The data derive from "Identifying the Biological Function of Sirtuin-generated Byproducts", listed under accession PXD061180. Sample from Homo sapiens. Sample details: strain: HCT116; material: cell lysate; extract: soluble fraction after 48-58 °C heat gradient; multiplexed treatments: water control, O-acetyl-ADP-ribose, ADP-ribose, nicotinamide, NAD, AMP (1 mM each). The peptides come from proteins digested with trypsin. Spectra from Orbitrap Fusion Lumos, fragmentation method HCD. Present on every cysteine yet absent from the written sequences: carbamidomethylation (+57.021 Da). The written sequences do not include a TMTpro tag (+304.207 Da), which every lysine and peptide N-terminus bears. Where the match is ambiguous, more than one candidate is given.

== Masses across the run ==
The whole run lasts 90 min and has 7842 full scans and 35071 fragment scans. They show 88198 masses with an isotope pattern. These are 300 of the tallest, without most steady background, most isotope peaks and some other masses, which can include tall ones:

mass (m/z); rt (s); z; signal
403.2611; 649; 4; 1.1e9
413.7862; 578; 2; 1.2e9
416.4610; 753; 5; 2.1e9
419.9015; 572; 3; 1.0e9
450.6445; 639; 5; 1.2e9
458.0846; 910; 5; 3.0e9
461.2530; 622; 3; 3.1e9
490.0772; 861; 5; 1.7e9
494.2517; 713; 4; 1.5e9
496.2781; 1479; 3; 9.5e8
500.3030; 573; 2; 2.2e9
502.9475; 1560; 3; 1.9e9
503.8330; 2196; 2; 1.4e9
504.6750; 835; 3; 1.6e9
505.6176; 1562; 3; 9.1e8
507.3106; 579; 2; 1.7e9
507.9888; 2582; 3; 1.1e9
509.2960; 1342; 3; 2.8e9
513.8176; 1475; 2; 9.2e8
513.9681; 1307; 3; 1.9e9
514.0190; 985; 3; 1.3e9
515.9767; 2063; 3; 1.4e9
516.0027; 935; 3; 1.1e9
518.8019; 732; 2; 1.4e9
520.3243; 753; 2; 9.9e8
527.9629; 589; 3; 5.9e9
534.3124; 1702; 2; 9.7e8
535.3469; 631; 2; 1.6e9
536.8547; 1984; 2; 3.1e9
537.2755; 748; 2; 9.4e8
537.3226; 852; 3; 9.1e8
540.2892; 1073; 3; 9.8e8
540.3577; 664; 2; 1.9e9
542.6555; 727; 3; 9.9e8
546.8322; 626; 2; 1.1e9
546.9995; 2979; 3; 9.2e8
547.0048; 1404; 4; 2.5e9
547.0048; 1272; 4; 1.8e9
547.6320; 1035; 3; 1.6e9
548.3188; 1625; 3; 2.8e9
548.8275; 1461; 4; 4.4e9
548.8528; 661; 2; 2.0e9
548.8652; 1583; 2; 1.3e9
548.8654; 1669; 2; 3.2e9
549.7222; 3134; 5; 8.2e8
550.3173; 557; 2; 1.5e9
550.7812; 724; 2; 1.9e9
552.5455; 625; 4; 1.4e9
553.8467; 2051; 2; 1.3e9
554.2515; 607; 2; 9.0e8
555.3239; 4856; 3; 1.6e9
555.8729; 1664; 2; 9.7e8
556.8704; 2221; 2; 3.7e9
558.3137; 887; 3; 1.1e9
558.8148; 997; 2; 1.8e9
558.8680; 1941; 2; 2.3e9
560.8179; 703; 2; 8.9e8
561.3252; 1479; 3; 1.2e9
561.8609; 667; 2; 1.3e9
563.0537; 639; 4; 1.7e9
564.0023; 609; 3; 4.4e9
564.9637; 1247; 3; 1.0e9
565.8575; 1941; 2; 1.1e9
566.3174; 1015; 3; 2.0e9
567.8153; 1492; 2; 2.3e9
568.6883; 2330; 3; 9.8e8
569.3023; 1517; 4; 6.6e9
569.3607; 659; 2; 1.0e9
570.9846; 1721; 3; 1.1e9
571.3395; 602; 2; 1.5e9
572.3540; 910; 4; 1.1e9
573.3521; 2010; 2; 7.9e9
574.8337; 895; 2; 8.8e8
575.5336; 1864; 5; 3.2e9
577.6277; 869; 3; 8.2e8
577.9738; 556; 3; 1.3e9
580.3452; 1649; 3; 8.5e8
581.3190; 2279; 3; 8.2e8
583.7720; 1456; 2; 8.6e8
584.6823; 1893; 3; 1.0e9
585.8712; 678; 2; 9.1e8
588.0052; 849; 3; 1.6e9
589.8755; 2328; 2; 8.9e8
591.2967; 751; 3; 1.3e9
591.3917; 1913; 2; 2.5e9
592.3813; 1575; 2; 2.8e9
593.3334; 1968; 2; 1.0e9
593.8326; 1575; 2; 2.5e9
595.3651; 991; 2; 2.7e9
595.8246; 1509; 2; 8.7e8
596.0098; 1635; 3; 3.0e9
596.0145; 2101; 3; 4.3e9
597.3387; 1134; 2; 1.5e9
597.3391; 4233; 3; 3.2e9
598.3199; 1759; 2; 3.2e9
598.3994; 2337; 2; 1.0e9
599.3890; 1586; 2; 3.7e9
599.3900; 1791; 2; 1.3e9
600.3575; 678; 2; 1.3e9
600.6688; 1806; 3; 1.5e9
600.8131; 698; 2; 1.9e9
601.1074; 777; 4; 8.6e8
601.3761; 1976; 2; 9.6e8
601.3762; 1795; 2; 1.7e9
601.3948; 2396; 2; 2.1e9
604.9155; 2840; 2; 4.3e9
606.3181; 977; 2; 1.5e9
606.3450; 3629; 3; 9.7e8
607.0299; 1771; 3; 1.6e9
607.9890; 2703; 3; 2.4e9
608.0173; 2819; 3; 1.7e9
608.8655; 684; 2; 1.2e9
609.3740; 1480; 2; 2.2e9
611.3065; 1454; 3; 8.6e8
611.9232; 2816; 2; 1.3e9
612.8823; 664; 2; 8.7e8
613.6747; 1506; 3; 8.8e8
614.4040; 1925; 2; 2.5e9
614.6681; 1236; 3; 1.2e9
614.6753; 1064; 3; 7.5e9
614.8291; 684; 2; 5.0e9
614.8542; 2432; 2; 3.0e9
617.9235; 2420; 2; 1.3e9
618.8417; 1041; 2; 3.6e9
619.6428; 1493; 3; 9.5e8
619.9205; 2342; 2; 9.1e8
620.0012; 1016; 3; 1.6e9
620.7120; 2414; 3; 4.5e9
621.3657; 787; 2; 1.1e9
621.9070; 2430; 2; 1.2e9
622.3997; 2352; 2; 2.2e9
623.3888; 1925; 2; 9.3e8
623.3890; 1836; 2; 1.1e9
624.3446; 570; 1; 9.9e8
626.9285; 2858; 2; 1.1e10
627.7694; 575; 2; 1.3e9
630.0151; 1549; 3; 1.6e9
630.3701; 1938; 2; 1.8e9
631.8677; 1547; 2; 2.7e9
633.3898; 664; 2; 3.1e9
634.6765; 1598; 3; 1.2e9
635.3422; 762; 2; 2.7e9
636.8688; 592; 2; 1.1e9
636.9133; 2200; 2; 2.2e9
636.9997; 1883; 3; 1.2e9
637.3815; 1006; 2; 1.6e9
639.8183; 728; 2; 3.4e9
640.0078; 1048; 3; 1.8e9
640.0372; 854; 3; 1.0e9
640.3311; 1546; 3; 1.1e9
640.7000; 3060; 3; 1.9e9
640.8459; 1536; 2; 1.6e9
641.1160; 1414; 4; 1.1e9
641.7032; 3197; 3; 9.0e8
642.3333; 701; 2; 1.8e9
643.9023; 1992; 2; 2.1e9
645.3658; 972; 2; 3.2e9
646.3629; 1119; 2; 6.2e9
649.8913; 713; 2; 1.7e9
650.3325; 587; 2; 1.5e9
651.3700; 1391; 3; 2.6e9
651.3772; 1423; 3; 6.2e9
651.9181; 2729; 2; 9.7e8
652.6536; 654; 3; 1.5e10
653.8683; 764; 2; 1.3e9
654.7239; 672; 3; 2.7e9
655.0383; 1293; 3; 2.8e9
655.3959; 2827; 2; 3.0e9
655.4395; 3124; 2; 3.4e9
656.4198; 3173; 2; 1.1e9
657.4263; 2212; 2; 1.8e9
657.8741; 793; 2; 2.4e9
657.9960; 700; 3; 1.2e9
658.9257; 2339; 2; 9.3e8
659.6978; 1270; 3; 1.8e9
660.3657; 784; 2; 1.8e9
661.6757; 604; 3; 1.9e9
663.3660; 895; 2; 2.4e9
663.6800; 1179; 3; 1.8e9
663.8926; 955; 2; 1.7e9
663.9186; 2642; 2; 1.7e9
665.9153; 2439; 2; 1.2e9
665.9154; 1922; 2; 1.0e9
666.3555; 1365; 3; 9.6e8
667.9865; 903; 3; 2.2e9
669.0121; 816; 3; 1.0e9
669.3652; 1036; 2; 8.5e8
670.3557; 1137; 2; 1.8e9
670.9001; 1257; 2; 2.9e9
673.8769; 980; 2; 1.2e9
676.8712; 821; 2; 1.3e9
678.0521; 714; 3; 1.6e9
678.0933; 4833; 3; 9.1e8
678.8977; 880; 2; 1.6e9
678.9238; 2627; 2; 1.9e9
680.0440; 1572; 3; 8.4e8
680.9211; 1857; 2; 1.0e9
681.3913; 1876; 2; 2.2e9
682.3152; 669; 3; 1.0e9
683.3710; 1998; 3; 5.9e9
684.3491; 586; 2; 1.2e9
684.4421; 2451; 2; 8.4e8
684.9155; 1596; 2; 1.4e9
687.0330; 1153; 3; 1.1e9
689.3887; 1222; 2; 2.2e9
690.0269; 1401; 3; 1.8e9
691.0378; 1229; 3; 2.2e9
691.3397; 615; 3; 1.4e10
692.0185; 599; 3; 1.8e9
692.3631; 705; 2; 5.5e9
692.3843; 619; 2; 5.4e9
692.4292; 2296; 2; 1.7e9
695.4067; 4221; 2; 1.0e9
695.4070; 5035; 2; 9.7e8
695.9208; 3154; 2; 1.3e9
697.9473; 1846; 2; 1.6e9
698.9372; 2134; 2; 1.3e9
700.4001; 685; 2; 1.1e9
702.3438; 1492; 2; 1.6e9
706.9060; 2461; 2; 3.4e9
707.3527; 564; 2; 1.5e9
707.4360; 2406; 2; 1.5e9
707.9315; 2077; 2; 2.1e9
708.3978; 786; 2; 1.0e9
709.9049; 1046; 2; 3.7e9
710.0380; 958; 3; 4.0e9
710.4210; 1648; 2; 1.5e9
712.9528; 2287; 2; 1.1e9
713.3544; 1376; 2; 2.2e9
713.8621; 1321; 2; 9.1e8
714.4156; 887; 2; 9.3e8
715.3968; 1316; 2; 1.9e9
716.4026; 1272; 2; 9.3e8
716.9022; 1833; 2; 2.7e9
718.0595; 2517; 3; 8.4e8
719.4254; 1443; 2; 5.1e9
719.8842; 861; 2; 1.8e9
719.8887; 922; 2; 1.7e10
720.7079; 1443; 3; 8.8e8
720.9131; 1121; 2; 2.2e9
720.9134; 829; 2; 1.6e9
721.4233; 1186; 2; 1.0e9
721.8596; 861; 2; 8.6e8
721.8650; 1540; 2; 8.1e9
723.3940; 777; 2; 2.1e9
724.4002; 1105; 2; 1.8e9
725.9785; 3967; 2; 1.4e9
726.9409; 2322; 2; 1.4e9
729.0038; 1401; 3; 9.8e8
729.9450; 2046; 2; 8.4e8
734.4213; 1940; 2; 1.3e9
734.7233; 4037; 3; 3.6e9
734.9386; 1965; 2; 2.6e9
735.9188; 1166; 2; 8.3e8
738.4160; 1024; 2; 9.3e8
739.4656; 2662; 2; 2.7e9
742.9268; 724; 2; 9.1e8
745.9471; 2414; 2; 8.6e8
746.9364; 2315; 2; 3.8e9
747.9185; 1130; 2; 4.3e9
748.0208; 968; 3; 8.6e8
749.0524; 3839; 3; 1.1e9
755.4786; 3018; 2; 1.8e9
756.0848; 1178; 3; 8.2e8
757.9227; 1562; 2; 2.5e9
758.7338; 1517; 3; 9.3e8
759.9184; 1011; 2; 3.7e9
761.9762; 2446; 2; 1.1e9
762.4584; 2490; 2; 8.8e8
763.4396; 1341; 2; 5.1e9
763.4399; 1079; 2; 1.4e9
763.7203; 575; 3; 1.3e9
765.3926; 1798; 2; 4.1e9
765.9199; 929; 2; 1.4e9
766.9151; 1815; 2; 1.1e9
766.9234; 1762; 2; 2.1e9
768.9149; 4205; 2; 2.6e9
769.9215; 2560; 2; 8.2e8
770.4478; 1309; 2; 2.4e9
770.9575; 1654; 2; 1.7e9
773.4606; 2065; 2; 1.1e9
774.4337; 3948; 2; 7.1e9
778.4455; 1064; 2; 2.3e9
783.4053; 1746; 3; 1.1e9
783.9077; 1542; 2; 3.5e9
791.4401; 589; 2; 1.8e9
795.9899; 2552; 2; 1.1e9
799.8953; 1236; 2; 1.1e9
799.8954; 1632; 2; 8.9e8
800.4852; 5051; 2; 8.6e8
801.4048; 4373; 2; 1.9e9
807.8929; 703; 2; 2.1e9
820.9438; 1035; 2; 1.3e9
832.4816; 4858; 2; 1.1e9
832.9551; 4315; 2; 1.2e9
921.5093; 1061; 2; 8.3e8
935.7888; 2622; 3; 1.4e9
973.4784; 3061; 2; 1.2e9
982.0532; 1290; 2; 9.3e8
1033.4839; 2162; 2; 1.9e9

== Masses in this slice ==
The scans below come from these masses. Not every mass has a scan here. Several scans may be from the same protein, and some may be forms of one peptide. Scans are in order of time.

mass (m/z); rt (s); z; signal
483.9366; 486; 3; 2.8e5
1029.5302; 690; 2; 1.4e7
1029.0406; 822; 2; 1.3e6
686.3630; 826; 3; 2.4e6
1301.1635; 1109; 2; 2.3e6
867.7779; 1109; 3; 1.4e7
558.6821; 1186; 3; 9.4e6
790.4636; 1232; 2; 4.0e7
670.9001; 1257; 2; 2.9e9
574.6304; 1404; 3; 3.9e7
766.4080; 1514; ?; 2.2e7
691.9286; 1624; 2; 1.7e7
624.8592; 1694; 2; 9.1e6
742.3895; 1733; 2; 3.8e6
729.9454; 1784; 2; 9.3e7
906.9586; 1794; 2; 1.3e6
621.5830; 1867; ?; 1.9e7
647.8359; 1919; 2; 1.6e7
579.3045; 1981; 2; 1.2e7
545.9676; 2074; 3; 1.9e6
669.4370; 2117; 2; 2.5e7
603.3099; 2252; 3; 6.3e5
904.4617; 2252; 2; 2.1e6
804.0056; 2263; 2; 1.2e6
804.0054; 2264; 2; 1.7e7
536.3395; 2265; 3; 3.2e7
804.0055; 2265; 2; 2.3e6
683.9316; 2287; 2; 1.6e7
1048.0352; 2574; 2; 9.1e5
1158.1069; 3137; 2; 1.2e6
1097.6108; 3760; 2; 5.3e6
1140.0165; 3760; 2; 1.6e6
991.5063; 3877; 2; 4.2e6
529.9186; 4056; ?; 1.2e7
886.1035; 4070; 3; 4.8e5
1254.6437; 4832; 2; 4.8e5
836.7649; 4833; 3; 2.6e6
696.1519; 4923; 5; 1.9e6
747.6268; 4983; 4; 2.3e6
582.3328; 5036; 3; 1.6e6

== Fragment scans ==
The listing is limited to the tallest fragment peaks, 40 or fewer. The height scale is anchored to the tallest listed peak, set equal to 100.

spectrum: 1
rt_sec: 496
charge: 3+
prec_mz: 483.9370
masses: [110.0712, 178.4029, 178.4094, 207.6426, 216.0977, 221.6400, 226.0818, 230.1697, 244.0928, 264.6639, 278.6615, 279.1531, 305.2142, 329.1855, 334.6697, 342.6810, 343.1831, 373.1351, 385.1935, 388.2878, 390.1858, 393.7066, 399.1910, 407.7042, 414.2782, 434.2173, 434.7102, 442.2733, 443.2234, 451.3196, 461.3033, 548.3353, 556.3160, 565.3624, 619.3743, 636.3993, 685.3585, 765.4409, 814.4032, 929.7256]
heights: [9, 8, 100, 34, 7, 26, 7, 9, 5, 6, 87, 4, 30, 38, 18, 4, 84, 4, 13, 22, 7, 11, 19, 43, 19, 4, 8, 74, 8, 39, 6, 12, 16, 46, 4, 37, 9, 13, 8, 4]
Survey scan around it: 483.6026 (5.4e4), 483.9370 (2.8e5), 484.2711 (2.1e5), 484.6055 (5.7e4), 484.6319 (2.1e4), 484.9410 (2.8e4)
Top candidate: HNEEANK (firm)
Matched peaks: 110.0712 -> immonium H, 216.0977 -> int. NE-CO, 221.6400 -> b1++, 226.0818 -> int. NE-H2O, 244.0928 -> int. NE, 278.6615 -> b2++, 305.2142 -> cleaved tag, 334.6697 -> b3-NH3++, 343.1831 -> b3++, 373.1351 -> int. NEE, 399.1910 -> b4-NH3++, 407.7042 -> b4++, 414.2782 -> a1, 434.2173 -> b5-H2O++, 434.7102 -> b5-NH3++, 442.2733 -> b1, 443.2234 -> b5++, 451.3196 -> y1, 548.3353 -> y2-NH3, 556.3160 -> b2, 565.3624 -> y2, 619.3743 -> y3-NH3, 636.3993 -> y3, 685.3585 -> b3, 765.4409 -> y4, 814.4032 -> b4

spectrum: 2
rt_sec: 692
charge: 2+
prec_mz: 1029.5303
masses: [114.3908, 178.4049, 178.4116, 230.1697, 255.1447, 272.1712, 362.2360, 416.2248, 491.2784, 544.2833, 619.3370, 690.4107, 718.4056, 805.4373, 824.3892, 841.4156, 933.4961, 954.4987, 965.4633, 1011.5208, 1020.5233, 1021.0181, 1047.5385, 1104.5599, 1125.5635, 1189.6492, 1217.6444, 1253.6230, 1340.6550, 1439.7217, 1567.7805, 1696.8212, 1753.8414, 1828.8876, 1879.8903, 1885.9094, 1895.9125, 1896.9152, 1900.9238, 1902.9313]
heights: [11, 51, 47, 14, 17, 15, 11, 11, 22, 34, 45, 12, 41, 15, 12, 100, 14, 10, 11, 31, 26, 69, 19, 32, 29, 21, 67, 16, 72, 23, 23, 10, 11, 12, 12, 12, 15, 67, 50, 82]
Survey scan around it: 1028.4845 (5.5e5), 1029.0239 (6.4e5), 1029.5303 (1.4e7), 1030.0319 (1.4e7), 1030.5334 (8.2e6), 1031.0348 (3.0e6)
Top candidate: GEQVSQNGLPAEQGSPR (firm)
Matched peaks: 255.1447 -> y2-NH3, 272.1712 -> y2, 362.2360 -> b1, 416.2248 -> y4, 491.2784 -> b2, 544.2833 -> y5, 619.3370 -> b3, 690.4107 -> a4, 718.4056 -> b4, 805.4373 -> b5, 824.3892 -> y8-NH3, 841.4156 -> y8, 933.4961 -> b6, 954.4987 -> y9, 1011.5208 -> y10, 1020.5233 -> parent-H2O++, 1021.0181 -> parent-NH3++, 1047.5385 -> b7, 1104.5599 -> b8, 1125.5635 -> y11, 1189.6492 -> a9, 1217.6444 -> b9, 1253.6230 -> y12, 1340.6550 -> y13, 1439.7217 -> y14, 1567.7805 -> y15, 1696.8212 -> y16

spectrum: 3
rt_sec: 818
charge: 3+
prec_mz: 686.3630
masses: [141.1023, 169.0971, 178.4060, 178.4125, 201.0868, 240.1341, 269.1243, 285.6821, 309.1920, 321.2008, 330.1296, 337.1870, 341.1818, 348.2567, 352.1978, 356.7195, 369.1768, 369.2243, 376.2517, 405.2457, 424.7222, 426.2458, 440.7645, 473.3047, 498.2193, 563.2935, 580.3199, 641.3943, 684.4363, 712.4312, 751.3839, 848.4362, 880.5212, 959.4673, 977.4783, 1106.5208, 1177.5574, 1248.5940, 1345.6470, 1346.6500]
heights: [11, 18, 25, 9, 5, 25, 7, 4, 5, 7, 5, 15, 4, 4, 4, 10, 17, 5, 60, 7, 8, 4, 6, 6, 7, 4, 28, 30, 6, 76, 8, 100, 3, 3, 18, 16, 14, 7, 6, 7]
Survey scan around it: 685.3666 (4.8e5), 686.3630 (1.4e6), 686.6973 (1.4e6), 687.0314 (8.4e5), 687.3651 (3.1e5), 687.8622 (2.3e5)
Top candidate: APPAAPAAEEPGNPGGPPR (firm)
Matched peaks: 141.1023 -> int. PA-CO, 169.0971 -> int. PA, 201.0868 -> int. AE, 240.1341 -> int. PAA, 269.1243 -> int. PGN, 330.1296 -> int. AEE, 337.1870 -> int. PPAA, 348.2567 -> a1, 352.1978 -> y3-NH3, 369.1768 -> int. PAAE, 369.2243 -> y3, 376.2517 -> b1, 424.7222 -> y9++, 426.2458 -> y4, 473.3047 -> b2, 498.2193 -> int. PAAEE, 563.2935 -> y6-NH3, 580.3199 -> y6, 641.3943 -> b4, 684.4363 -> a5, 712.4312 -> b5, 751.3839 -> y8, 848.4362 -> y9, 880.5212 -> b7, 959.4673 -> y10-H2O, 977.4783 -> y10, 1106.5208 -> y11, 1177.5574 -> y12, 1248.5940 -> y13, 1345.6470 -> y14, 1346.6500 -> y14 13C

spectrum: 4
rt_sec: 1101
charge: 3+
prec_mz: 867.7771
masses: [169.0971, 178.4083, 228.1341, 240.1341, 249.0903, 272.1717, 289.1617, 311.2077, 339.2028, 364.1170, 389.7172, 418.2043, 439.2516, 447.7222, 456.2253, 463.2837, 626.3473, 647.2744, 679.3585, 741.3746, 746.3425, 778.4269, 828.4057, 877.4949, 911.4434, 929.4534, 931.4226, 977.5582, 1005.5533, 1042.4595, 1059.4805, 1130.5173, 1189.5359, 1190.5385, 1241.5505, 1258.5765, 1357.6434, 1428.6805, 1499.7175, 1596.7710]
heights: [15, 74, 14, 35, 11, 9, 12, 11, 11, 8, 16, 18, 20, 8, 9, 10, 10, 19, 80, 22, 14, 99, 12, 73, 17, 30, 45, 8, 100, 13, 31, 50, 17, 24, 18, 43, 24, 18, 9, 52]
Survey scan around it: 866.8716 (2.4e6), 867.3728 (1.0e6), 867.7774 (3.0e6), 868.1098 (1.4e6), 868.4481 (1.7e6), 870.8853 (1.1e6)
Top candidate: TASDVVQPAAVQAQGQVNDENR (firm)
Matched peaks: 169.0971 -> int. PA, 228.1341 -> int. VQ, 240.1341 -> int. PAA, 289.1617 -> y2, 339.2028 -> int. PAAV, 418.2043 -> y3, 647.2744 -> y5, 679.3585 -> b4, 746.3425 -> y6, 778.4269 -> b5, 877.4949 -> b6, 931.4226 -> y8, 977.5582 -> a7, 1005.5533 -> b7, 1042.4595 -> y9-NH3, 1059.4805 -> y9, 1130.5173 -> y10, 1241.5505 -> y11-NH3, 1258.5765 -> y11, 1357.6434 -> y12, 1428.6805 -> y13, 1499.7175 -> y14, 1596.7710 -> y15

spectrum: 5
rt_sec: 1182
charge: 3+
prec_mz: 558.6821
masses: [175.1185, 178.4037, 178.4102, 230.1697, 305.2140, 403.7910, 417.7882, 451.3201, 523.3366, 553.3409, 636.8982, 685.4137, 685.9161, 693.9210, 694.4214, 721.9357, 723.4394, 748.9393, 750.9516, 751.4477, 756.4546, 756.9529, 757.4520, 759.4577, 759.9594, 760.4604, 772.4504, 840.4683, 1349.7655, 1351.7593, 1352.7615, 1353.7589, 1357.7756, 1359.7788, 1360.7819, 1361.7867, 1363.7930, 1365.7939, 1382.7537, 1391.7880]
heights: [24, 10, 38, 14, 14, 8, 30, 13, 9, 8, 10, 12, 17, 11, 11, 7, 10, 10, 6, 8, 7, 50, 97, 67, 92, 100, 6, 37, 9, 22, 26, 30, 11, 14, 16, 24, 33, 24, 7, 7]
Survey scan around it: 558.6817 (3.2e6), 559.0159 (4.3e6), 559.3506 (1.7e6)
Top candidate: PKPNLNNLR (fair)
Matched peaks: 175.1185 -> y1, 305.2140 -> cleaved tag, 417.7882 -> b2++, 523.3366 -> b4++, 636.8982 -> b6++, 685.4137 -> b7-NH3++, 685.9161 -> b7-NH3++ 13C, 693.9210 -> b7++, 694.4214 -> b7++ 13C, 840.4683 -> y7

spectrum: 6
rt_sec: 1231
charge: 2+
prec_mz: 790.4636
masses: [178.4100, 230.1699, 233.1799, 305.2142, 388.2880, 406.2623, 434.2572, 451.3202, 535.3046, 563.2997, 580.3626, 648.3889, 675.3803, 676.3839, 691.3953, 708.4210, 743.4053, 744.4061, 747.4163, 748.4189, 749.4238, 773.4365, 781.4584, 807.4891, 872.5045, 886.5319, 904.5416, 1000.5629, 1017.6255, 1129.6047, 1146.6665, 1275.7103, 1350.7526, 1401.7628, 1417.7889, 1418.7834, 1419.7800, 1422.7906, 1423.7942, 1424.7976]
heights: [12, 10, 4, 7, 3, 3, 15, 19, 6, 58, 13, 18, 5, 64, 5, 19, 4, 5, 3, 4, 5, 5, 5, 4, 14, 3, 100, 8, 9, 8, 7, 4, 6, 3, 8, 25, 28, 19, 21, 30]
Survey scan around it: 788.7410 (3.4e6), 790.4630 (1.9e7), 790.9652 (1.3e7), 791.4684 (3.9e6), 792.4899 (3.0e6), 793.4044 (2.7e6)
Top candidate: EEIPVQEK (firm)
Matched peaks: 305.2142 -> cleaved tag, 406.2623 -> a1, 434.2572 -> b1, 451.3202 -> y1, 535.3046 -> a2, 563.2997 -> b2, 580.3626 -> y2, 648.3889 -> a3, 676.3839 -> b3, 691.3953 -> y3-NH3, 708.4210 -> y3, 773.4365 -> b4, 781.4584 -> parent-H2O++, 807.4891 -> y4, 872.5045 -> b5, 886.5319 -> y5-H2O, 904.5416 -> y5, 1000.5629 -> b6, 1017.6255 -> y6, 1129.6047 -> b7, 1146.6665 -> y7

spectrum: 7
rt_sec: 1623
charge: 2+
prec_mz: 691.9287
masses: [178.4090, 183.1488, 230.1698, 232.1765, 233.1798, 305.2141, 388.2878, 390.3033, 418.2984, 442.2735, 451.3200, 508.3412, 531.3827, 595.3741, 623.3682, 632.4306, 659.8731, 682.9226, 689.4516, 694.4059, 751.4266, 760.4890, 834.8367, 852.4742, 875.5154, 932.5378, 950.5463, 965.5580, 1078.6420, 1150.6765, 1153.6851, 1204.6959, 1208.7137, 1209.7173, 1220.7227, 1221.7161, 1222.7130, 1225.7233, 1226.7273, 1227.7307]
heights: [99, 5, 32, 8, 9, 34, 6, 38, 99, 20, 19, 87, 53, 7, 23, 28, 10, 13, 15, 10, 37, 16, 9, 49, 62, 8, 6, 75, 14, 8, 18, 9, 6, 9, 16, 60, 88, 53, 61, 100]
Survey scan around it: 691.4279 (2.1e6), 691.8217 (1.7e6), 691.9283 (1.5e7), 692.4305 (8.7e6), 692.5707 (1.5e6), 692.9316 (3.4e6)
Top candidate: ILTGADGK (firm)
Matched peaks: 305.2141 -> cleaved tag, 390.3033 -> a1, 418.2984 -> b1, 451.3200 -> y1, 508.3412 -> y2, 531.3827 -> b2, 623.3682 -> y3, 632.4306 -> b3, 682.9226 -> parent-H2O++, 689.4516 -> b4, 694.4059 -> y4, 751.4266 -> y5, 760.4890 -> b5, 852.4742 -> y6, 875.5154 -> b6, 932.5378 -> b7, 965.5580 -> y7

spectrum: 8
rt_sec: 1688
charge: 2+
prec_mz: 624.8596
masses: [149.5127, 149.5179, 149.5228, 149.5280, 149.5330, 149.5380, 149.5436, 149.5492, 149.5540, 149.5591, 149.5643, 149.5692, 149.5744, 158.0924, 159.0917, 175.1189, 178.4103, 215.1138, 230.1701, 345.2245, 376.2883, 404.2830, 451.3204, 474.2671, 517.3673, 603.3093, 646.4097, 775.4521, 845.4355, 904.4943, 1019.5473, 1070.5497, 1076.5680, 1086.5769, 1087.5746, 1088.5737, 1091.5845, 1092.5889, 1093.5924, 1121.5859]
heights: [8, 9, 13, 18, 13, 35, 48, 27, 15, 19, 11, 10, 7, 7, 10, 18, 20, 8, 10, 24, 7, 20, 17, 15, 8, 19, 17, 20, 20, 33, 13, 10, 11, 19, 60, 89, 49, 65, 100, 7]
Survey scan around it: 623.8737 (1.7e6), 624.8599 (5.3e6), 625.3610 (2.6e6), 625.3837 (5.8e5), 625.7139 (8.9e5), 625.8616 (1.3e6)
Top candidate: VLEEELGR (firm)
Matched peaks: 158.0924 -> y1-NH3, 175.1189 -> y1, 215.1138 -> y2-NH3, 345.2245 -> y3, 376.2883 -> a1, 404.2830 -> b1, 474.2671 -> y4, 517.3673 -> b2, 603.3093 -> y5, 646.4097 -> b3, 775.4521 -> b4, 845.4355 -> y7, 904.4943 -> b5

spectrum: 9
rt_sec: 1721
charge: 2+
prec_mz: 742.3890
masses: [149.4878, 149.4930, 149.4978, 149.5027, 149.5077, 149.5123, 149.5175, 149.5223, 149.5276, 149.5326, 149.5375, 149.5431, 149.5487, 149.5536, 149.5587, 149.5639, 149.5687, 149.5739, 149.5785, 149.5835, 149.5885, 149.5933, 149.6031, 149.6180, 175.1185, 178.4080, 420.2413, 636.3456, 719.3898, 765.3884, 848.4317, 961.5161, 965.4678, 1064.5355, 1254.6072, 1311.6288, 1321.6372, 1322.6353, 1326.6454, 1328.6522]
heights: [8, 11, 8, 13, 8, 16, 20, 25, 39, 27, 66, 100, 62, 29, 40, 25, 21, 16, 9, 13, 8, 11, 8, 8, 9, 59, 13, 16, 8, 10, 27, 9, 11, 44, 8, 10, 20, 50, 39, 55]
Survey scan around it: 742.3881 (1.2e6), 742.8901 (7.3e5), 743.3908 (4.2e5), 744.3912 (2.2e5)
Top candidate: DVAEEIANYR (good)
Matched peaks: 175.1185 -> y1, 420.2413 -> b1, 636.3456 -> y5, 719.3898 -> b4, 765.3884 -> y6, 848.4317 -> b5, 961.5161 -> b6, 965.4678 -> y8, 1064.5355 -> y9

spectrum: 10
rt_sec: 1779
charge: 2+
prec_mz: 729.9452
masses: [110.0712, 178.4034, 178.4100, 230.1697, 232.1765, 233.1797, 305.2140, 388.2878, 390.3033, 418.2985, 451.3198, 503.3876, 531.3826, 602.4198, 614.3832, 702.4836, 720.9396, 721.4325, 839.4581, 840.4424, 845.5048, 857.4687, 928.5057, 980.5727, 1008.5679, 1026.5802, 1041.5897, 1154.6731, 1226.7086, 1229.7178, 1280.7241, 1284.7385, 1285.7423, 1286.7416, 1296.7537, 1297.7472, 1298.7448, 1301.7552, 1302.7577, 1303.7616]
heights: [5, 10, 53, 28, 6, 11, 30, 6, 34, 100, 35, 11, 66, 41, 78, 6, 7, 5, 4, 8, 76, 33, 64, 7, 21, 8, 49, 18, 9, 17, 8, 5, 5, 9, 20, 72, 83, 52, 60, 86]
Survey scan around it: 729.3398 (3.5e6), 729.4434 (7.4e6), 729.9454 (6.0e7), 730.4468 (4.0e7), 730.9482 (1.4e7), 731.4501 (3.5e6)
Top candidate: LIAQDYK (tentative) / LLAQDYK (tentative)
I/L variants: identical fragment masses.
Matched peaks (best match): 305.2140 -> cleaved tag, 390.3033 -> a1, 418.2985 -> b1, 451.3198 -> y1, 503.3876 -> a2, 531.3826 -> b2, 602.4198 -> b3, 614.3832 -> y2, 720.9396 -> parent-H2O++, 721.4325 -> parent-NH3++, 839.4581 -> y4-H2O, 840.4424 -> y4-NH3, 845.5048 -> b5, 857.4687 -> y4, 928.5057 -> y5, 980.5727 -> a6, 1008.5679 -> b6, 1041.5897 -> y6

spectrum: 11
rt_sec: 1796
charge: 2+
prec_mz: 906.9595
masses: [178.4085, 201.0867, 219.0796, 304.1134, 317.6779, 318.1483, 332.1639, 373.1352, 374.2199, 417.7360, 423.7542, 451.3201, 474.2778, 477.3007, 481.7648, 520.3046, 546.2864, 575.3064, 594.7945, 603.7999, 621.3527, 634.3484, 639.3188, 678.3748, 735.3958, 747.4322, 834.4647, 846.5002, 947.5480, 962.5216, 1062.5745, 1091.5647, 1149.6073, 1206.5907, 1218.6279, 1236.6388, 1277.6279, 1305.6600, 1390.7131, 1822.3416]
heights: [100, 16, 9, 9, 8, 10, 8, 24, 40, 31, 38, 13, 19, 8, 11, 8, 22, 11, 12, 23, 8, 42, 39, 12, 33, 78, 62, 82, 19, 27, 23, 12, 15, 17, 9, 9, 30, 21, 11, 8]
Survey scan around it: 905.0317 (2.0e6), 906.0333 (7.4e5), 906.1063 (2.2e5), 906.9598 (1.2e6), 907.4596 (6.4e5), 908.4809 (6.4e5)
Top candidate: SQNIVTDSSSLSAEA (firm)
Matched peaks: 201.0867 -> y2-H2O, 304.1134 -> int. TDS, 520.3046 -> b2, 634.3484 -> b3, 747.4322 -> b4, 846.5002 -> b5, 947.5480 -> b6, 1062.5745 -> b7, 1149.6073 -> b8, 1218.6279 -> b9-H2O, 1236.6388 -> b9, 1305.6600 -> b10-H2O

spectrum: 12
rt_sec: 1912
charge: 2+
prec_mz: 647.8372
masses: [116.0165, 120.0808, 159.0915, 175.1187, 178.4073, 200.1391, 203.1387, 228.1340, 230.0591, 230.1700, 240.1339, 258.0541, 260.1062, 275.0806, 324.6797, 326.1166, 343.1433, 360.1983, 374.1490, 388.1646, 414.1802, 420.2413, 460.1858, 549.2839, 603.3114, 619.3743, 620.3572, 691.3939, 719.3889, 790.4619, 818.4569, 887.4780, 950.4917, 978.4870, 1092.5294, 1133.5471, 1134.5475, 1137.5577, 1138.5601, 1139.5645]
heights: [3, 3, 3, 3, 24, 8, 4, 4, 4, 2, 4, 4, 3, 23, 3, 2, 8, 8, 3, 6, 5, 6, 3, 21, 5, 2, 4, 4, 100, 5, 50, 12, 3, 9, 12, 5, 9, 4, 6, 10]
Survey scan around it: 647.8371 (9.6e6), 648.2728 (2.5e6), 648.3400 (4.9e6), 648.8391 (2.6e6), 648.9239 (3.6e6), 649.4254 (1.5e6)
Top candidate: no peptide assigned

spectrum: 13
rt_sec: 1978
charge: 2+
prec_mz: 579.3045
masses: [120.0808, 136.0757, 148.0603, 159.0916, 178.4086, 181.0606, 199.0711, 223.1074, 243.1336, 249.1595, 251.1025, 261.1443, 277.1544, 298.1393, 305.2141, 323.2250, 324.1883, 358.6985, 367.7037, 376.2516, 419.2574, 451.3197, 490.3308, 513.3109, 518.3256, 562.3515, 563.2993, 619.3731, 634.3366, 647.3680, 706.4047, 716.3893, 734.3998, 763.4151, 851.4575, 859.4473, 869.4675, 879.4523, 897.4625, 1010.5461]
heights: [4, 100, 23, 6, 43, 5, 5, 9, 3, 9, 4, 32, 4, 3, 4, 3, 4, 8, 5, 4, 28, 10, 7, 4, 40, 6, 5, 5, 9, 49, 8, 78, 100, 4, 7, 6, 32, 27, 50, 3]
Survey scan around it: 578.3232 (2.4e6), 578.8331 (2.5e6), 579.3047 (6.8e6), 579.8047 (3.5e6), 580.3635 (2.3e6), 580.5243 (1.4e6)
Top candidate: NVESYLE (firm)
Matched peaks: 136.0757 -> immonium Y, 148.0603 -> y1, 223.1074 -> int. SY-CO, 243.1336 -> y2-H2O, 249.1595 -> int. YL-CO, 251.1025 -> int. SY, 261.1443 -> y2, 277.1544 -> int. YL, 305.2141 -> cleaved tag, 419.2574 -> b1, 490.3308 -> a2, 518.3256 -> b2, 619.3731 -> a3, 647.3680 -> b3, 706.4047 -> a4, 716.3893 -> b4-H2O, 734.3998 -> b4, 869.4675 -> a5, 879.4523 -> b5-H2O, 897.4625 -> b5, 1010.5461 -> b6

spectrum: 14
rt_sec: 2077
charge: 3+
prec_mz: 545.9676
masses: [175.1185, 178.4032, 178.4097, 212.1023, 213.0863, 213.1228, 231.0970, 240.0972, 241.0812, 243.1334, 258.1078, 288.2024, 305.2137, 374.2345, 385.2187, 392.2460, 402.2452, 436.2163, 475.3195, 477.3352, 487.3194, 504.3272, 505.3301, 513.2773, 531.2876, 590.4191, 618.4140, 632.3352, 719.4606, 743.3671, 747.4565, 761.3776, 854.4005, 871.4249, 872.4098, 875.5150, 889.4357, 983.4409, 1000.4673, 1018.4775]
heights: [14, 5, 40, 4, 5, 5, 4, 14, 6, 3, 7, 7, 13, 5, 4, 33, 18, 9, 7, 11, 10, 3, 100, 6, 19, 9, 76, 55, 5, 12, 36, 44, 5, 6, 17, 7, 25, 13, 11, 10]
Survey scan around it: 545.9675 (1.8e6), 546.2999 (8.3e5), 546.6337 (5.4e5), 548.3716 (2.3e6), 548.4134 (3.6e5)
Top candidate: SLLEQETENLR (firm)
Matched peaks: 175.1185 -> y1, 213.0863 -> int. ET-H2O, 231.0970 -> int. ET, 240.0972 -> int. EQ-H2O, 243.1334 -> int. LE, 258.1078 -> int. EQ, 288.2024 -> y2, 305.2137 -> cleaved tag, 385.2187 -> y3-NH3, 392.2460 -> b1, 402.2452 -> y3, 436.2163 -> y7-H2O++, 477.3352 -> a2, 487.3194 -> b2-H2O, 505.3301 -> b2, 513.2773 -> y4-H2O, 531.2876 -> y4, 590.4191 -> a3, 618.4140 -> b3, 632.3352 -> y5, 719.4606 -> a4, 743.3671 -> y6-H2O, 747.4565 -> b4, 761.3776 -> y6, 871.4249 -> y7-H2O, 872.4098 -> y7-NH3, 875.5150 -> b5, 889.4357 -> y7, 1000.4673 -> y8-H2O, 1018.4775 -> y8

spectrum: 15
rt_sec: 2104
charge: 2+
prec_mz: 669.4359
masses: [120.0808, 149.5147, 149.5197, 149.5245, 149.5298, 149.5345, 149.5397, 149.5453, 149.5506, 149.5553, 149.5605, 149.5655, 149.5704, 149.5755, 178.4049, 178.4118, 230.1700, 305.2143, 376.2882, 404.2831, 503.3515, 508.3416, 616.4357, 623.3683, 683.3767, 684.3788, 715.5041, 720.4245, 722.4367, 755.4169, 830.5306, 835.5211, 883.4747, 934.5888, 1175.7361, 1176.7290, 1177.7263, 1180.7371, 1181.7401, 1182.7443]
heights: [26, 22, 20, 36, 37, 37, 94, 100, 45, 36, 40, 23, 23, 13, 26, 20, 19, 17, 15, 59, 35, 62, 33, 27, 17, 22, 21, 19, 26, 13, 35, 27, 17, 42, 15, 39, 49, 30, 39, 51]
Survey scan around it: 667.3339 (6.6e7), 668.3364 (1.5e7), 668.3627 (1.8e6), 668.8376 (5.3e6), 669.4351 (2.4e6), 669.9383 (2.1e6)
Top candidate: VVLVDGK (firm)
Matched peaks: 305.2143 -> cleaved tag, 376.2882 -> a1, 404.2831 -> b1, 503.3515 -> b2, 508.3416 -> y2, 616.4357 -> b3, 623.3683 -> y3, 715.5041 -> b4, 722.4367 -> y4, 830.5306 -> b5, 835.5211 -> y5, 934.5888 -> y6

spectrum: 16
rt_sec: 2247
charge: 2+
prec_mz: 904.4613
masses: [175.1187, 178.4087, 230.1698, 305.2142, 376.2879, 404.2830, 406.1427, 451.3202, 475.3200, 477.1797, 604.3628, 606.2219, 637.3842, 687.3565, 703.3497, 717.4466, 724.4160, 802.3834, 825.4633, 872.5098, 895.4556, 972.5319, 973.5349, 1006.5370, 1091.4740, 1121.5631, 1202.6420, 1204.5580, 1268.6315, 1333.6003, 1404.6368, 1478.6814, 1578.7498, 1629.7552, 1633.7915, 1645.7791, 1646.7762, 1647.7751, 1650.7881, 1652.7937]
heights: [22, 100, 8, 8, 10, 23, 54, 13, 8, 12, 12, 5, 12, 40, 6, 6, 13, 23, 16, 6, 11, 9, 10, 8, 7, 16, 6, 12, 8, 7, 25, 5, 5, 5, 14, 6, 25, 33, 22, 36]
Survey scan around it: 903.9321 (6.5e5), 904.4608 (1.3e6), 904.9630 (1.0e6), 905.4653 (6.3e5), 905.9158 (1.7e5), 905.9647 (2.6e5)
Top candidate: VAELSSDDFHLDR (firm)
Matched peaks: 175.1187 -> y1, 305.2142 -> cleaved tag, 376.2879 -> a1, 404.2830 -> b1, 475.3200 -> b2, 604.3628 -> b3, 687.3565 -> y5, 703.3497 -> b10++, 717.4466 -> b4, 802.3834 -> y6, 895.4556 -> parent-H2O++, 1006.5370 -> b7, 1091.4740 -> y9, 1121.5631 -> b8, 1204.5580 -> y10, 1268.6315 -> b9, 1333.6003 -> y11, 1404.6368 -> y12, 1633.7915 -> b12

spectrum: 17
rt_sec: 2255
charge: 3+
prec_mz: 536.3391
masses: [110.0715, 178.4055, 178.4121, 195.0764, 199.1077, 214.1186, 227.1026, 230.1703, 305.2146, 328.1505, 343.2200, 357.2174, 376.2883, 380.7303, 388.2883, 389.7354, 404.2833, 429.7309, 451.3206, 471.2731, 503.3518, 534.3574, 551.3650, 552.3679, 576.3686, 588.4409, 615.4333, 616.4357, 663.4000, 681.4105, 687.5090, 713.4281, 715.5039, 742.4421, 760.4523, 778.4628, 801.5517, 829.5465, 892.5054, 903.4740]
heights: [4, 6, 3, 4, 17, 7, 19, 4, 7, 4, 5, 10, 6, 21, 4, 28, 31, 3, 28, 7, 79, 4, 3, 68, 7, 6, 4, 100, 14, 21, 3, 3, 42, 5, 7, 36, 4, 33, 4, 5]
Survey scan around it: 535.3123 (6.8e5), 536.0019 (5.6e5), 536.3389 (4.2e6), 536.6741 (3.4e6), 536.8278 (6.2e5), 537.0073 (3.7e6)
Top candidate: VVIVNPETK (firm)
Matched peaks: 199.1077 -> int. PE-CO, 214.1186 -> int. VN, 227.1026 -> int. PE, 305.2146 -> cleaved tag, 328.1505 -> int. PET, 376.2883 -> a1, 380.7303 -> y4-H2O++, 389.7354 -> y4++, 404.2833 -> b1, 451.3206 -> y1, 503.3518 -> b2, 534.3574 -> y2-H2O, 552.3679 -> y2, 588.4409 -> a3, 616.4357 -> b3, 663.4000 -> y3-H2O, 681.4105 -> y3, 687.5090 -> a4, 715.5039 -> b4, 760.4523 -> y4-H2O, 778.4628 -> y4, 801.5517 -> a5, 829.5465 -> b5, 892.5054 -> y5

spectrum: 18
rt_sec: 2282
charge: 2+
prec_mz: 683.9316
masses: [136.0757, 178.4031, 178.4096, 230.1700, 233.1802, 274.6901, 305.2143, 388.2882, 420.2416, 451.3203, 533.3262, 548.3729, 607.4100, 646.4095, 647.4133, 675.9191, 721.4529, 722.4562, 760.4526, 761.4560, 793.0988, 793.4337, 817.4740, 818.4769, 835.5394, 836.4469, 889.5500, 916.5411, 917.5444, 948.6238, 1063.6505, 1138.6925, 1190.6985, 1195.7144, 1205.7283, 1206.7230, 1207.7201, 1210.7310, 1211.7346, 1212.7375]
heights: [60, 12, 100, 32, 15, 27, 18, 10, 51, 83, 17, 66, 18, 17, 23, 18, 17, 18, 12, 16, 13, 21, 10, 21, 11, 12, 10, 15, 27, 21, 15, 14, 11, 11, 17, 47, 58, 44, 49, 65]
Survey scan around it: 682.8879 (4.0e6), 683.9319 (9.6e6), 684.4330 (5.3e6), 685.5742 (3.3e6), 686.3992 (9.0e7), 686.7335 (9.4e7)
Top candidate: DLLNGVK (firm)
Matched peaks: 305.2143 -> cleaved tag, 420.2416 -> b1, 451.3203 -> y1, 533.3262 -> b2, 607.4100 -> y3, 646.4095 -> b3, 721.4529 -> y4, 760.4526 -> b4, 817.4740 -> b5, 916.5411 -> b6

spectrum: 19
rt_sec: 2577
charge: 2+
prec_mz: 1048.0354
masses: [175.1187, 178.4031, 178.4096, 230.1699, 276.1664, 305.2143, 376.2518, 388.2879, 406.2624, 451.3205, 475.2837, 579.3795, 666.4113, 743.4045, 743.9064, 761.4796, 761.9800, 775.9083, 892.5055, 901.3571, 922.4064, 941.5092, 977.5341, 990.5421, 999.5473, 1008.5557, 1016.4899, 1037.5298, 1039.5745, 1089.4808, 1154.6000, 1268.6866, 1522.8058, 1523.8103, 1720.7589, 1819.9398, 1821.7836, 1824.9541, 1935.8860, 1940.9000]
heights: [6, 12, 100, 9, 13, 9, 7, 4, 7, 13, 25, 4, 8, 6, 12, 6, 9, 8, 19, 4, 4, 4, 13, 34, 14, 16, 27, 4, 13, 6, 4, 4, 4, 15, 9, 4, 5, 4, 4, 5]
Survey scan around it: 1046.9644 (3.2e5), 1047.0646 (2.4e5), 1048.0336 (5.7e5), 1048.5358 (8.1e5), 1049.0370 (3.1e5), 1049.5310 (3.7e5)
Top candidate: TS(ph)PASLDFPESQK (firm)
Matched peaks: 305.2143 -> cleaved tag, 406.2624 -> b1, 451.3205 -> y1, 475.2837 -> b2-H3PO4, 579.3795 -> y2, 666.4113 -> y3, 892.5055 -> y5, 1039.5745 -> y6, 1154.6000 -> y7, 1522.8058 -> y11

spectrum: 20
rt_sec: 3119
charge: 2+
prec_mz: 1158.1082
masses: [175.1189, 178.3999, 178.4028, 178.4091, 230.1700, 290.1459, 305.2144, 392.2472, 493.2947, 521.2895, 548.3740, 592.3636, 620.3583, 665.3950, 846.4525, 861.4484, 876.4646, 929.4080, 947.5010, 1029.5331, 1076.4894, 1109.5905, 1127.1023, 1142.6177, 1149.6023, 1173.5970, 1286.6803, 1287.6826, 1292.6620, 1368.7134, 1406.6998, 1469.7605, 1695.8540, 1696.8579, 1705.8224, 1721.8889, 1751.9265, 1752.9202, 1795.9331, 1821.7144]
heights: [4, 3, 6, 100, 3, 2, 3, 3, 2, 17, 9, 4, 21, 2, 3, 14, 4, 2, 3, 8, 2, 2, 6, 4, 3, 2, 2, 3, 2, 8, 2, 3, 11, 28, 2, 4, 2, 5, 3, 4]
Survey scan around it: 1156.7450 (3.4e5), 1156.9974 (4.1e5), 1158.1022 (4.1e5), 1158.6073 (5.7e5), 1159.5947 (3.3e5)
Top candidate: SEVPETPEIPNELSSNIR (good)
Matched peaks: 175.1189 -> y1, 305.2144 -> cleaved tag, 392.2472 -> b1, 493.2947 -> a2, 521.2895 -> b2, 592.3636 -> a3, 620.3583 -> b3, 846.4525 -> b5, 947.5010 -> b6, 1029.5331 -> y9, 1142.6177 -> y10, 1149.6023 -> parent-NH3++, 1173.5970 -> b8, 1286.6803 -> b9, 1287.6826 -> b9 13C, 1368.7134 -> y12, 1469.7605 -> y13, 1695.8540 -> y15, 1721.8889 -> b13-H2O

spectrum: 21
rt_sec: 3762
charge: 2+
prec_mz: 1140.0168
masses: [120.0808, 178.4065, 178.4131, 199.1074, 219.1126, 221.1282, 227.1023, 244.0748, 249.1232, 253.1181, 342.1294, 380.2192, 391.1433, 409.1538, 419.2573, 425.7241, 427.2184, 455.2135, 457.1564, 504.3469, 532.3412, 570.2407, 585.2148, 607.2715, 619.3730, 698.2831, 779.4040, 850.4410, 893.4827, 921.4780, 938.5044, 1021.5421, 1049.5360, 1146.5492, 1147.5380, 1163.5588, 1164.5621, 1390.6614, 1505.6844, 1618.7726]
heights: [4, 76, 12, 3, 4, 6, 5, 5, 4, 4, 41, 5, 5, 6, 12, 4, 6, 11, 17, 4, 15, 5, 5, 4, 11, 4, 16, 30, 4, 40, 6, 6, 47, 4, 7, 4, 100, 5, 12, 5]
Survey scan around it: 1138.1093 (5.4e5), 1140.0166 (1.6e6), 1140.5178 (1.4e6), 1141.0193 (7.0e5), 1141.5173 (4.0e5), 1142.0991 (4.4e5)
Top candidate: NISCAAQDPEDLCTFAY (firm)
Matched peaks: 120.0808 -> immonium F, 199.1074 -> int. PE-CO, 219.1126 -> int. FA, 221.1282 -> int. TF-CO, 227.1023 -> int. PE, 249.1232 -> int. TF, 253.1181 -> y2, 342.1294 -> int. DPE, 391.1433 -> int. CTF-H2O, 409.1538 -> int. CTF, 419.2573 -> b1, 455.2135 -> int. PEDL, 457.1564 -> int. DPED, 504.3469 -> a2, 532.3412 -> b2, 619.3730 -> b3, 779.4040 -> b4, 850.4410 -> b5, 893.4827 -> a6, 921.4780 -> b6, 1021.5421 -> a7, 1049.5360 -> b7, 1146.5492 -> b8-H2O, 1147.5380 -> b8-NH3, 1164.5621 -> b8, 1390.6614 -> b10, 1505.6844 -> b11, 1618.7726 -> b12

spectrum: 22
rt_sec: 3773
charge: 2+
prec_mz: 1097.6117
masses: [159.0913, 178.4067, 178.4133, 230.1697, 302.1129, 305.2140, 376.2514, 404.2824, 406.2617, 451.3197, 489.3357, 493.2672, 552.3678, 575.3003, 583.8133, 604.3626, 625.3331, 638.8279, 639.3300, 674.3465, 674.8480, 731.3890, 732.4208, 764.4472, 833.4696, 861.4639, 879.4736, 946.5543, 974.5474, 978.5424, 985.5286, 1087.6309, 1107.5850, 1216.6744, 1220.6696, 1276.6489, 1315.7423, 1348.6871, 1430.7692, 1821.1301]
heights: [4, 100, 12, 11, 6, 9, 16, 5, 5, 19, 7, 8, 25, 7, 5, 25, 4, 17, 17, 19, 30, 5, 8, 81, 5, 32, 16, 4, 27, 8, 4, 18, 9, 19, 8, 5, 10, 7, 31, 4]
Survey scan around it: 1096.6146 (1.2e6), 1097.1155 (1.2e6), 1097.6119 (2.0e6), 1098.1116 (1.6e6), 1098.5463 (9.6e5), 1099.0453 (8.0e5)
Top candidate: ALDQEIIEVDPDTK (firm)
Matched peaks: 305.2140 -> cleaved tag, 376.2514 -> b1, 451.3197 -> y1, 489.3357 -> b2, 552.3678 -> y2, 604.3626 -> b3, 732.4208 -> b4, 764.4472 -> y4, 833.4696 -> a5, 861.4639 -> b5, 879.4736 -> y5, 946.5543 -> a6, 974.5474 -> b6, 978.5424 -> y6, 1087.6309 -> b7, 1107.5850 -> y7, 1216.6744 -> b8, 1220.6696 -> y8, 1315.7423 -> b9, 1430.7692 -> b10

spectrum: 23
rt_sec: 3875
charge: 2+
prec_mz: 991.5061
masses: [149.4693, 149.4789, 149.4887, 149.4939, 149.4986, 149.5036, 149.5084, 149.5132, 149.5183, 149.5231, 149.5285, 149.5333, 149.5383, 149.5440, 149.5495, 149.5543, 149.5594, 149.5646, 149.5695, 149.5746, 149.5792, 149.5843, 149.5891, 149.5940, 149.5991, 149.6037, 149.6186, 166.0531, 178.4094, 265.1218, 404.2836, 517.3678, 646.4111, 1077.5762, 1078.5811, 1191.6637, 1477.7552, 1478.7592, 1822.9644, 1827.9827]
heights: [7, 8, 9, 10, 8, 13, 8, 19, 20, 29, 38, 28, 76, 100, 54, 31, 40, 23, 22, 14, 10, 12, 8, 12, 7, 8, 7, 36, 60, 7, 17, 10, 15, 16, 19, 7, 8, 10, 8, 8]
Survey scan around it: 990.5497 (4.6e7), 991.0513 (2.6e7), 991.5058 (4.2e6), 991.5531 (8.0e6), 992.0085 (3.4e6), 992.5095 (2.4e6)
Top candidate: VIESTQDLGNDLAGVM(ox) (fair)
Matched peaks: 166.0531 -> y1, 265.1218 -> y2, 404.2836 -> b1, 517.3678 -> b2, 646.4111 -> b3, 1077.5762 -> b7, 1078.5811 -> b7 13C

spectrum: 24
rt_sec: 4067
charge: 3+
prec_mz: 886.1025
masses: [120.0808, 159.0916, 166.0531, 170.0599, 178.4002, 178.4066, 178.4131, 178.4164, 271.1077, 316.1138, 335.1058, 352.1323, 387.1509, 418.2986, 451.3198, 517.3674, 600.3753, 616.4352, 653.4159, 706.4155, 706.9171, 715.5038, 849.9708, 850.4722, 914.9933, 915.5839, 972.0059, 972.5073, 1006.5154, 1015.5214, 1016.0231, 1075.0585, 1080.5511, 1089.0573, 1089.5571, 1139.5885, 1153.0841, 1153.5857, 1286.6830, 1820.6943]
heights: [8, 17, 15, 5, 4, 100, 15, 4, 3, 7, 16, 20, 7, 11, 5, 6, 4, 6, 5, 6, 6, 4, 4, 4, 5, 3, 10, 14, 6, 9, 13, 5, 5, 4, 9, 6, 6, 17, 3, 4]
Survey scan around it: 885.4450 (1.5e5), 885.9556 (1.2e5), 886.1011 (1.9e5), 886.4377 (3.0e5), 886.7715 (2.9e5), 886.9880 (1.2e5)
Top candidate: IVVVAEQRPDASEEDSFQWM(ox) (firm)
Matched peaks: 120.0808 -> immonium F, 159.0916 -> immonium W, 166.0531 -> y1, 352.1323 -> y2, 418.2986 -> b1, 517.3674 -> b2, 600.3753 -> b8++, 616.4352 -> b3, 706.4155 -> b10++, 706.9171 -> b10++ 13C, 715.5038 -> b4, 849.9708 -> b13++, 850.4722 -> b13++ 13C, 915.5839 -> b6, 972.0059 -> b15++, 972.5073 -> b15++ 13C, 1006.5154 -> b16-H2O++, 1015.5214 -> b16++, 1016.0231 -> b16++ 13C, 1080.5511 -> b17-NH3++, 1089.0573 -> b17++, 1089.5571 -> b17++ 13C, 1153.0841 -> b18++

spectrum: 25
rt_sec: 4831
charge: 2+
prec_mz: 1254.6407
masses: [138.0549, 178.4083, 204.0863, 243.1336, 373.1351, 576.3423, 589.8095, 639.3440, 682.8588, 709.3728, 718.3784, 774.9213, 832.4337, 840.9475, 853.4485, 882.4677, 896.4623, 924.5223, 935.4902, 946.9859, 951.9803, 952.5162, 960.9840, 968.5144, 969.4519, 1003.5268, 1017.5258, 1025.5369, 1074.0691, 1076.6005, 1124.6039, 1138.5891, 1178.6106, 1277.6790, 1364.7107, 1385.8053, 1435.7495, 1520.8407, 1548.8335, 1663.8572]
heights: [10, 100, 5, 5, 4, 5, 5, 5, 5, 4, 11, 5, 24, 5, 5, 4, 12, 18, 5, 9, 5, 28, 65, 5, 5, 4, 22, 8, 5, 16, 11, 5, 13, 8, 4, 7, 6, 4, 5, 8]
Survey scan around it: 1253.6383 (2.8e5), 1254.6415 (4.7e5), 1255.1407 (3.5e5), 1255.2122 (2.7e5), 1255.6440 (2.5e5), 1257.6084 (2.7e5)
Top candidate: RDNYVPEVSALDQEIIEVD (firm)
Matched peaks: 243.1336 -> int. EI, 373.1351 -> int. DQE, 576.3423 -> b2, 682.8588 -> b9++, 709.3728 -> b10-H2O++, 718.3784 -> b10++, 774.9213 -> b11++, 832.4337 -> b12++, 853.4485 -> b4, 896.4623 -> b13++, 924.5223 -> a5, 935.4902 -> b5-NH3, 951.9803 -> b14-H2O++, 952.5162 -> b5, 960.9840 -> b14++, 1017.5258 -> b15++, 1074.0691 -> b16++, 1138.5891 -> b17++, 1178.6106 -> b7, 1277.6790 -> b8, 1364.7107 -> b9, 1435.7495 -> b10, 1520.8407 -> a11, 1548.8335 -> b11, 1663.8572 -> b12

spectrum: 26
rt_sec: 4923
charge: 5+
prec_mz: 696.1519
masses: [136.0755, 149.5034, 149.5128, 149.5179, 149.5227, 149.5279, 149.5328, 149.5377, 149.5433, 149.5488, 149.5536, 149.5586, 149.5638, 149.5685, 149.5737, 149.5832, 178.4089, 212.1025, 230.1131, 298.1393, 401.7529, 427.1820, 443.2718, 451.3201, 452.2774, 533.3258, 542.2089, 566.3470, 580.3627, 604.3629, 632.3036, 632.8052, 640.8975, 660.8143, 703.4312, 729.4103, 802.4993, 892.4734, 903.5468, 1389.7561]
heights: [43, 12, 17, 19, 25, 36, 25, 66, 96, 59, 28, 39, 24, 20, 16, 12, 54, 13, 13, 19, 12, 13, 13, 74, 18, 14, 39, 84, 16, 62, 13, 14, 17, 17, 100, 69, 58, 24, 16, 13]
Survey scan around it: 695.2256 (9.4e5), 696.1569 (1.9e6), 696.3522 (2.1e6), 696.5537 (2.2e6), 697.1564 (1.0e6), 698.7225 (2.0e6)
Top candidate: DLAVVTQSAEAPAEEDLLGPNCYYDK (good)
Matched peaks: 136.0755 -> immonium Y, 212.1025 -> int. PN, 230.1131 -> int. TQ, 298.1393 -> int. EAP, 427.1820 -> int. PAEE, 451.3201 -> y1, 533.3258 -> b2, 542.2089 -> int. PAEED, 566.3470 -> y2, 604.3629 -> b3, 632.3036 -> y7++, 632.8052 -> y7++ 13C, 660.8143 -> y8++, 703.4312 -> b4, 729.4103 -> y3, 802.4993 -> b5, 892.4734 -> y4, 903.5468 -> b6, 1389.7561 -> b11

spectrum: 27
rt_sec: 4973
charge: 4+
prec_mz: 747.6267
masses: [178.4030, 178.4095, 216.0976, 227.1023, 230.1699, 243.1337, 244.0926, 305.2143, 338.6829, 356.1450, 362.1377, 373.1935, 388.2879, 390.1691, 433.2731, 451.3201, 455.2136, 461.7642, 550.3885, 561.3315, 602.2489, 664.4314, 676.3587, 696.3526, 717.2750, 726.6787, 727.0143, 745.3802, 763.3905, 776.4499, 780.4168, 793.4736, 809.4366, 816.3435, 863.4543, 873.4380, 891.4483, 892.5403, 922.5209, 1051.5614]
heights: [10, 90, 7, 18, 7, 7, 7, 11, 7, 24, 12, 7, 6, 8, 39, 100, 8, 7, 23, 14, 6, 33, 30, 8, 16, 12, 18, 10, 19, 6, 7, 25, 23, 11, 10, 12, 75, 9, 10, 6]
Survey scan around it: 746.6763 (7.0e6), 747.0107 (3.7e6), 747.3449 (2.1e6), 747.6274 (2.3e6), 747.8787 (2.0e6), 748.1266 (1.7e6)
Top candidate: QQDSQPEEVM(ox)DVLEM(ox)VENVK (firm)
Matched peaks: 216.0976 -> int. SQ, 227.1023 -> int. PE, 243.1337 -> int. LE, 244.0926 -> int. QD, 305.2143 -> cleaved tag, 356.1450 -> int. PEE, 362.1377 -> int. VM(ox)D, 390.1691 -> int. LEM(ox), 433.2731 -> b1, 451.3201 -> y1, 455.2136 -> int. PEEV, 550.3885 -> y2, 561.3315 -> b2, 602.2489 -> int. PEEVM(ox), 664.4314 -> y3, 676.3587 -> b3, 717.2750 -> int. PEEVM(ox)D, 745.3802 -> b4-H2O, 763.3905 -> b4, 776.4499 -> y4-NH3, 793.4736 -> y4, 863.4543 -> a5, 873.4380 -> b5-H2O, 891.4483 -> b5, 892.5403 -> y5

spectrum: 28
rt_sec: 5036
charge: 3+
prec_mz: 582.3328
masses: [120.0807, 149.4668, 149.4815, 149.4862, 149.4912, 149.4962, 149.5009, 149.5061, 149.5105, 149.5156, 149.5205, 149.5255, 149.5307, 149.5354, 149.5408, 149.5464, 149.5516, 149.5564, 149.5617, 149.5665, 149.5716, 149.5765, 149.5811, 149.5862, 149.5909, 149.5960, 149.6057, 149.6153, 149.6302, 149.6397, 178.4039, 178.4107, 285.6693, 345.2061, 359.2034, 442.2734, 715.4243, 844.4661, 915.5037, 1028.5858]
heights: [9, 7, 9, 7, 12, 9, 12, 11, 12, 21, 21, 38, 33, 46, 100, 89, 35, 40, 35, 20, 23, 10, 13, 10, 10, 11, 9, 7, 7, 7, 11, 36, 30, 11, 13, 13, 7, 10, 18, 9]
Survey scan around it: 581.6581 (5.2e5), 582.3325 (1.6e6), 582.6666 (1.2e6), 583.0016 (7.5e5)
Top candidate: HQFLAEILQWR (good)
Matched peaks: 120.0807 -> immonium F, 285.6693 -> b2++, 359.2034 -> b3++, 442.2734 -> b1, 715.4243 -> y5, 844.4661 -> y6, 915.5037 -> y7, 1028.5858 -> y8

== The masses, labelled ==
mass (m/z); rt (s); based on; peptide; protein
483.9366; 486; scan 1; HNEEANK; CHAMP1
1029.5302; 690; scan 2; GEQVSQNGLPAEQGSPR; SPTBN1
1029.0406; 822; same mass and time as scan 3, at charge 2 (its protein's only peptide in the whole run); APPAAPAAEEPGNPGGPPR; NHSL3 (rests on one peptide)
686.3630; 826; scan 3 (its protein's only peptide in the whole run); APPAAPAAEEPGNPGGPPR; NHSL3 (rests on one peptide)
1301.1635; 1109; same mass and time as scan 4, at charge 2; TASDVVQPAAVQAQGQVNDENR; LSM14B
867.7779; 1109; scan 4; TASDVVQPAAVQAQGQVNDENR; LSM14B
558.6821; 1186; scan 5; PKPNLNNLR (uncertain); RAD51AP1, if the peptide is right
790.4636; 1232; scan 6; EEIPVQEK; RAD51AP1
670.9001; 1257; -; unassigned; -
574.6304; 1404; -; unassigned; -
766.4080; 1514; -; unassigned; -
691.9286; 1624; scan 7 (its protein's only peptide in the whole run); ILTGADGK; NUF2 (rests on one peptide)
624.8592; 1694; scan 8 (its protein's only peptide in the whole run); VLEEELGR; COQ8B (rests on one peptide)
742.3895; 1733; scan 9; DVAEEIANYR; SPTBN1
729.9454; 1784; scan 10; LIAQDYK (I or L uncertain); GLG1 (or a close relative)
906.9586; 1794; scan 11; SQNIVTDSSSLSAEA; SPTBN1
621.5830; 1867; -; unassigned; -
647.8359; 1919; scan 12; unassigned; -
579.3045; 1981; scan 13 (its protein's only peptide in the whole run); NVESYLE; EPG5 (or a close relative) (rests on one peptide)
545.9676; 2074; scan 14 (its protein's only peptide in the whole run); SLLEQETENLR; RB1CC1 (rests on one peptide)
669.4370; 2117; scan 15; VVLVDGK; ANKS1A
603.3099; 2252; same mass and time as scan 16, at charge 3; VAELSSDDFHLDR; GLG1
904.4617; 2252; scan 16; VAELSSDDFHLDR; GLG1
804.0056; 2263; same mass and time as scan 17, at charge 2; VVIVNPETK; DIP2B
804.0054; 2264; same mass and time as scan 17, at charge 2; VVIVNPETK; DIP2B
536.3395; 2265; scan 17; VVIVNPETK; DIP2B
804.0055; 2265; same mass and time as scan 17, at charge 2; VVIVNPETK; DIP2B
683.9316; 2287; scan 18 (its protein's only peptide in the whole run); DLLNGVK; HAPLN3 (or a close relative) (rests on one peptide)
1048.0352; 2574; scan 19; TS(ph)PASLDFPESQK; CHAMP1
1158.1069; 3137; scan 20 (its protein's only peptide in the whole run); SEVPETPEIPNELSSNIR; TRAF3IP1 (rests on one peptide)
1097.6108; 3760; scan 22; ALDQEIIEVDPDTK; RPS17
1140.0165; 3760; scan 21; NISCAAQDPEDLCTFAY; ANKS1A
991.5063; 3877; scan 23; VIESTQDLGNDLAGVM(ox) (uncertain); SPTBN1, if the peptide is right
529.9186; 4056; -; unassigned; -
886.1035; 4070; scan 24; IVVVAEQRPDASEEDSFQWM(ox); DIP2B
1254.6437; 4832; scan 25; RDNYVPEVSALDQEIIEVD; RPS17
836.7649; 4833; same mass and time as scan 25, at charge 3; RDNYVPEVSALDQEIIEVD; RPS17
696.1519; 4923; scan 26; DLAVVTQSAEAPAEEDLLGPNCYYDK; LSM14B
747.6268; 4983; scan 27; QQDSQPEEVM(ox)DVLEM(ox)VENVK; PNN
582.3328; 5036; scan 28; HQFLAEILQWR; DIP2B

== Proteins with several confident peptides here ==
- Scans 1 and 19: 2 peptides of Chromosome alignment-maintaining phosphoprotein 1 (CHAMP1, Q96JM3). These scans cover residues 458-470 and 791-797 of its 812 residues.
- Scans 2, 9 and 11: 3 peptides of Spectrin beta chain, non-erythrocytic 1 (SPTBN1, Q01082). These scans cover residues 788-797, 1548-1562 and 2124-2140 of its 2364 residues. Scan 23 may belong here too.
- Scans 4 and 26: 2 peptides of Protein LSM14 homolog B (LSM14B, Q9BX40). These scans cover residues 196-217 and 289-314 of its 385 residues.
- Scans 10 and 16: 2 peptides of Golgi apparatus protein 1 (GLG1, Q92896). These scans cover residues 298-310 and 361-367 of its 1179 residues. 1 of the peptides could also come from a close relative.
- Scans 15 and 21: 2 peptides of Ankyrin repeat and SAM domain-containing protein 1A (ANKS1A, Q92625). These scans cover residues 466-472 and 1008-1024 of its 1134 residues.
- Scans 17, 24 and 28: 3 peptides of Disco-interacting protein 2 homolog B (DIP2B, Q9P265). These scans cover residues 859-878, 988-998 and 1374-1382 of its 1576 residues.
- Scans 22 and 25: 2 peptides of Small ribosomal subunit protein eS17 (RPS17, P08708). These scans cover residues 81-103 of its 135 residues.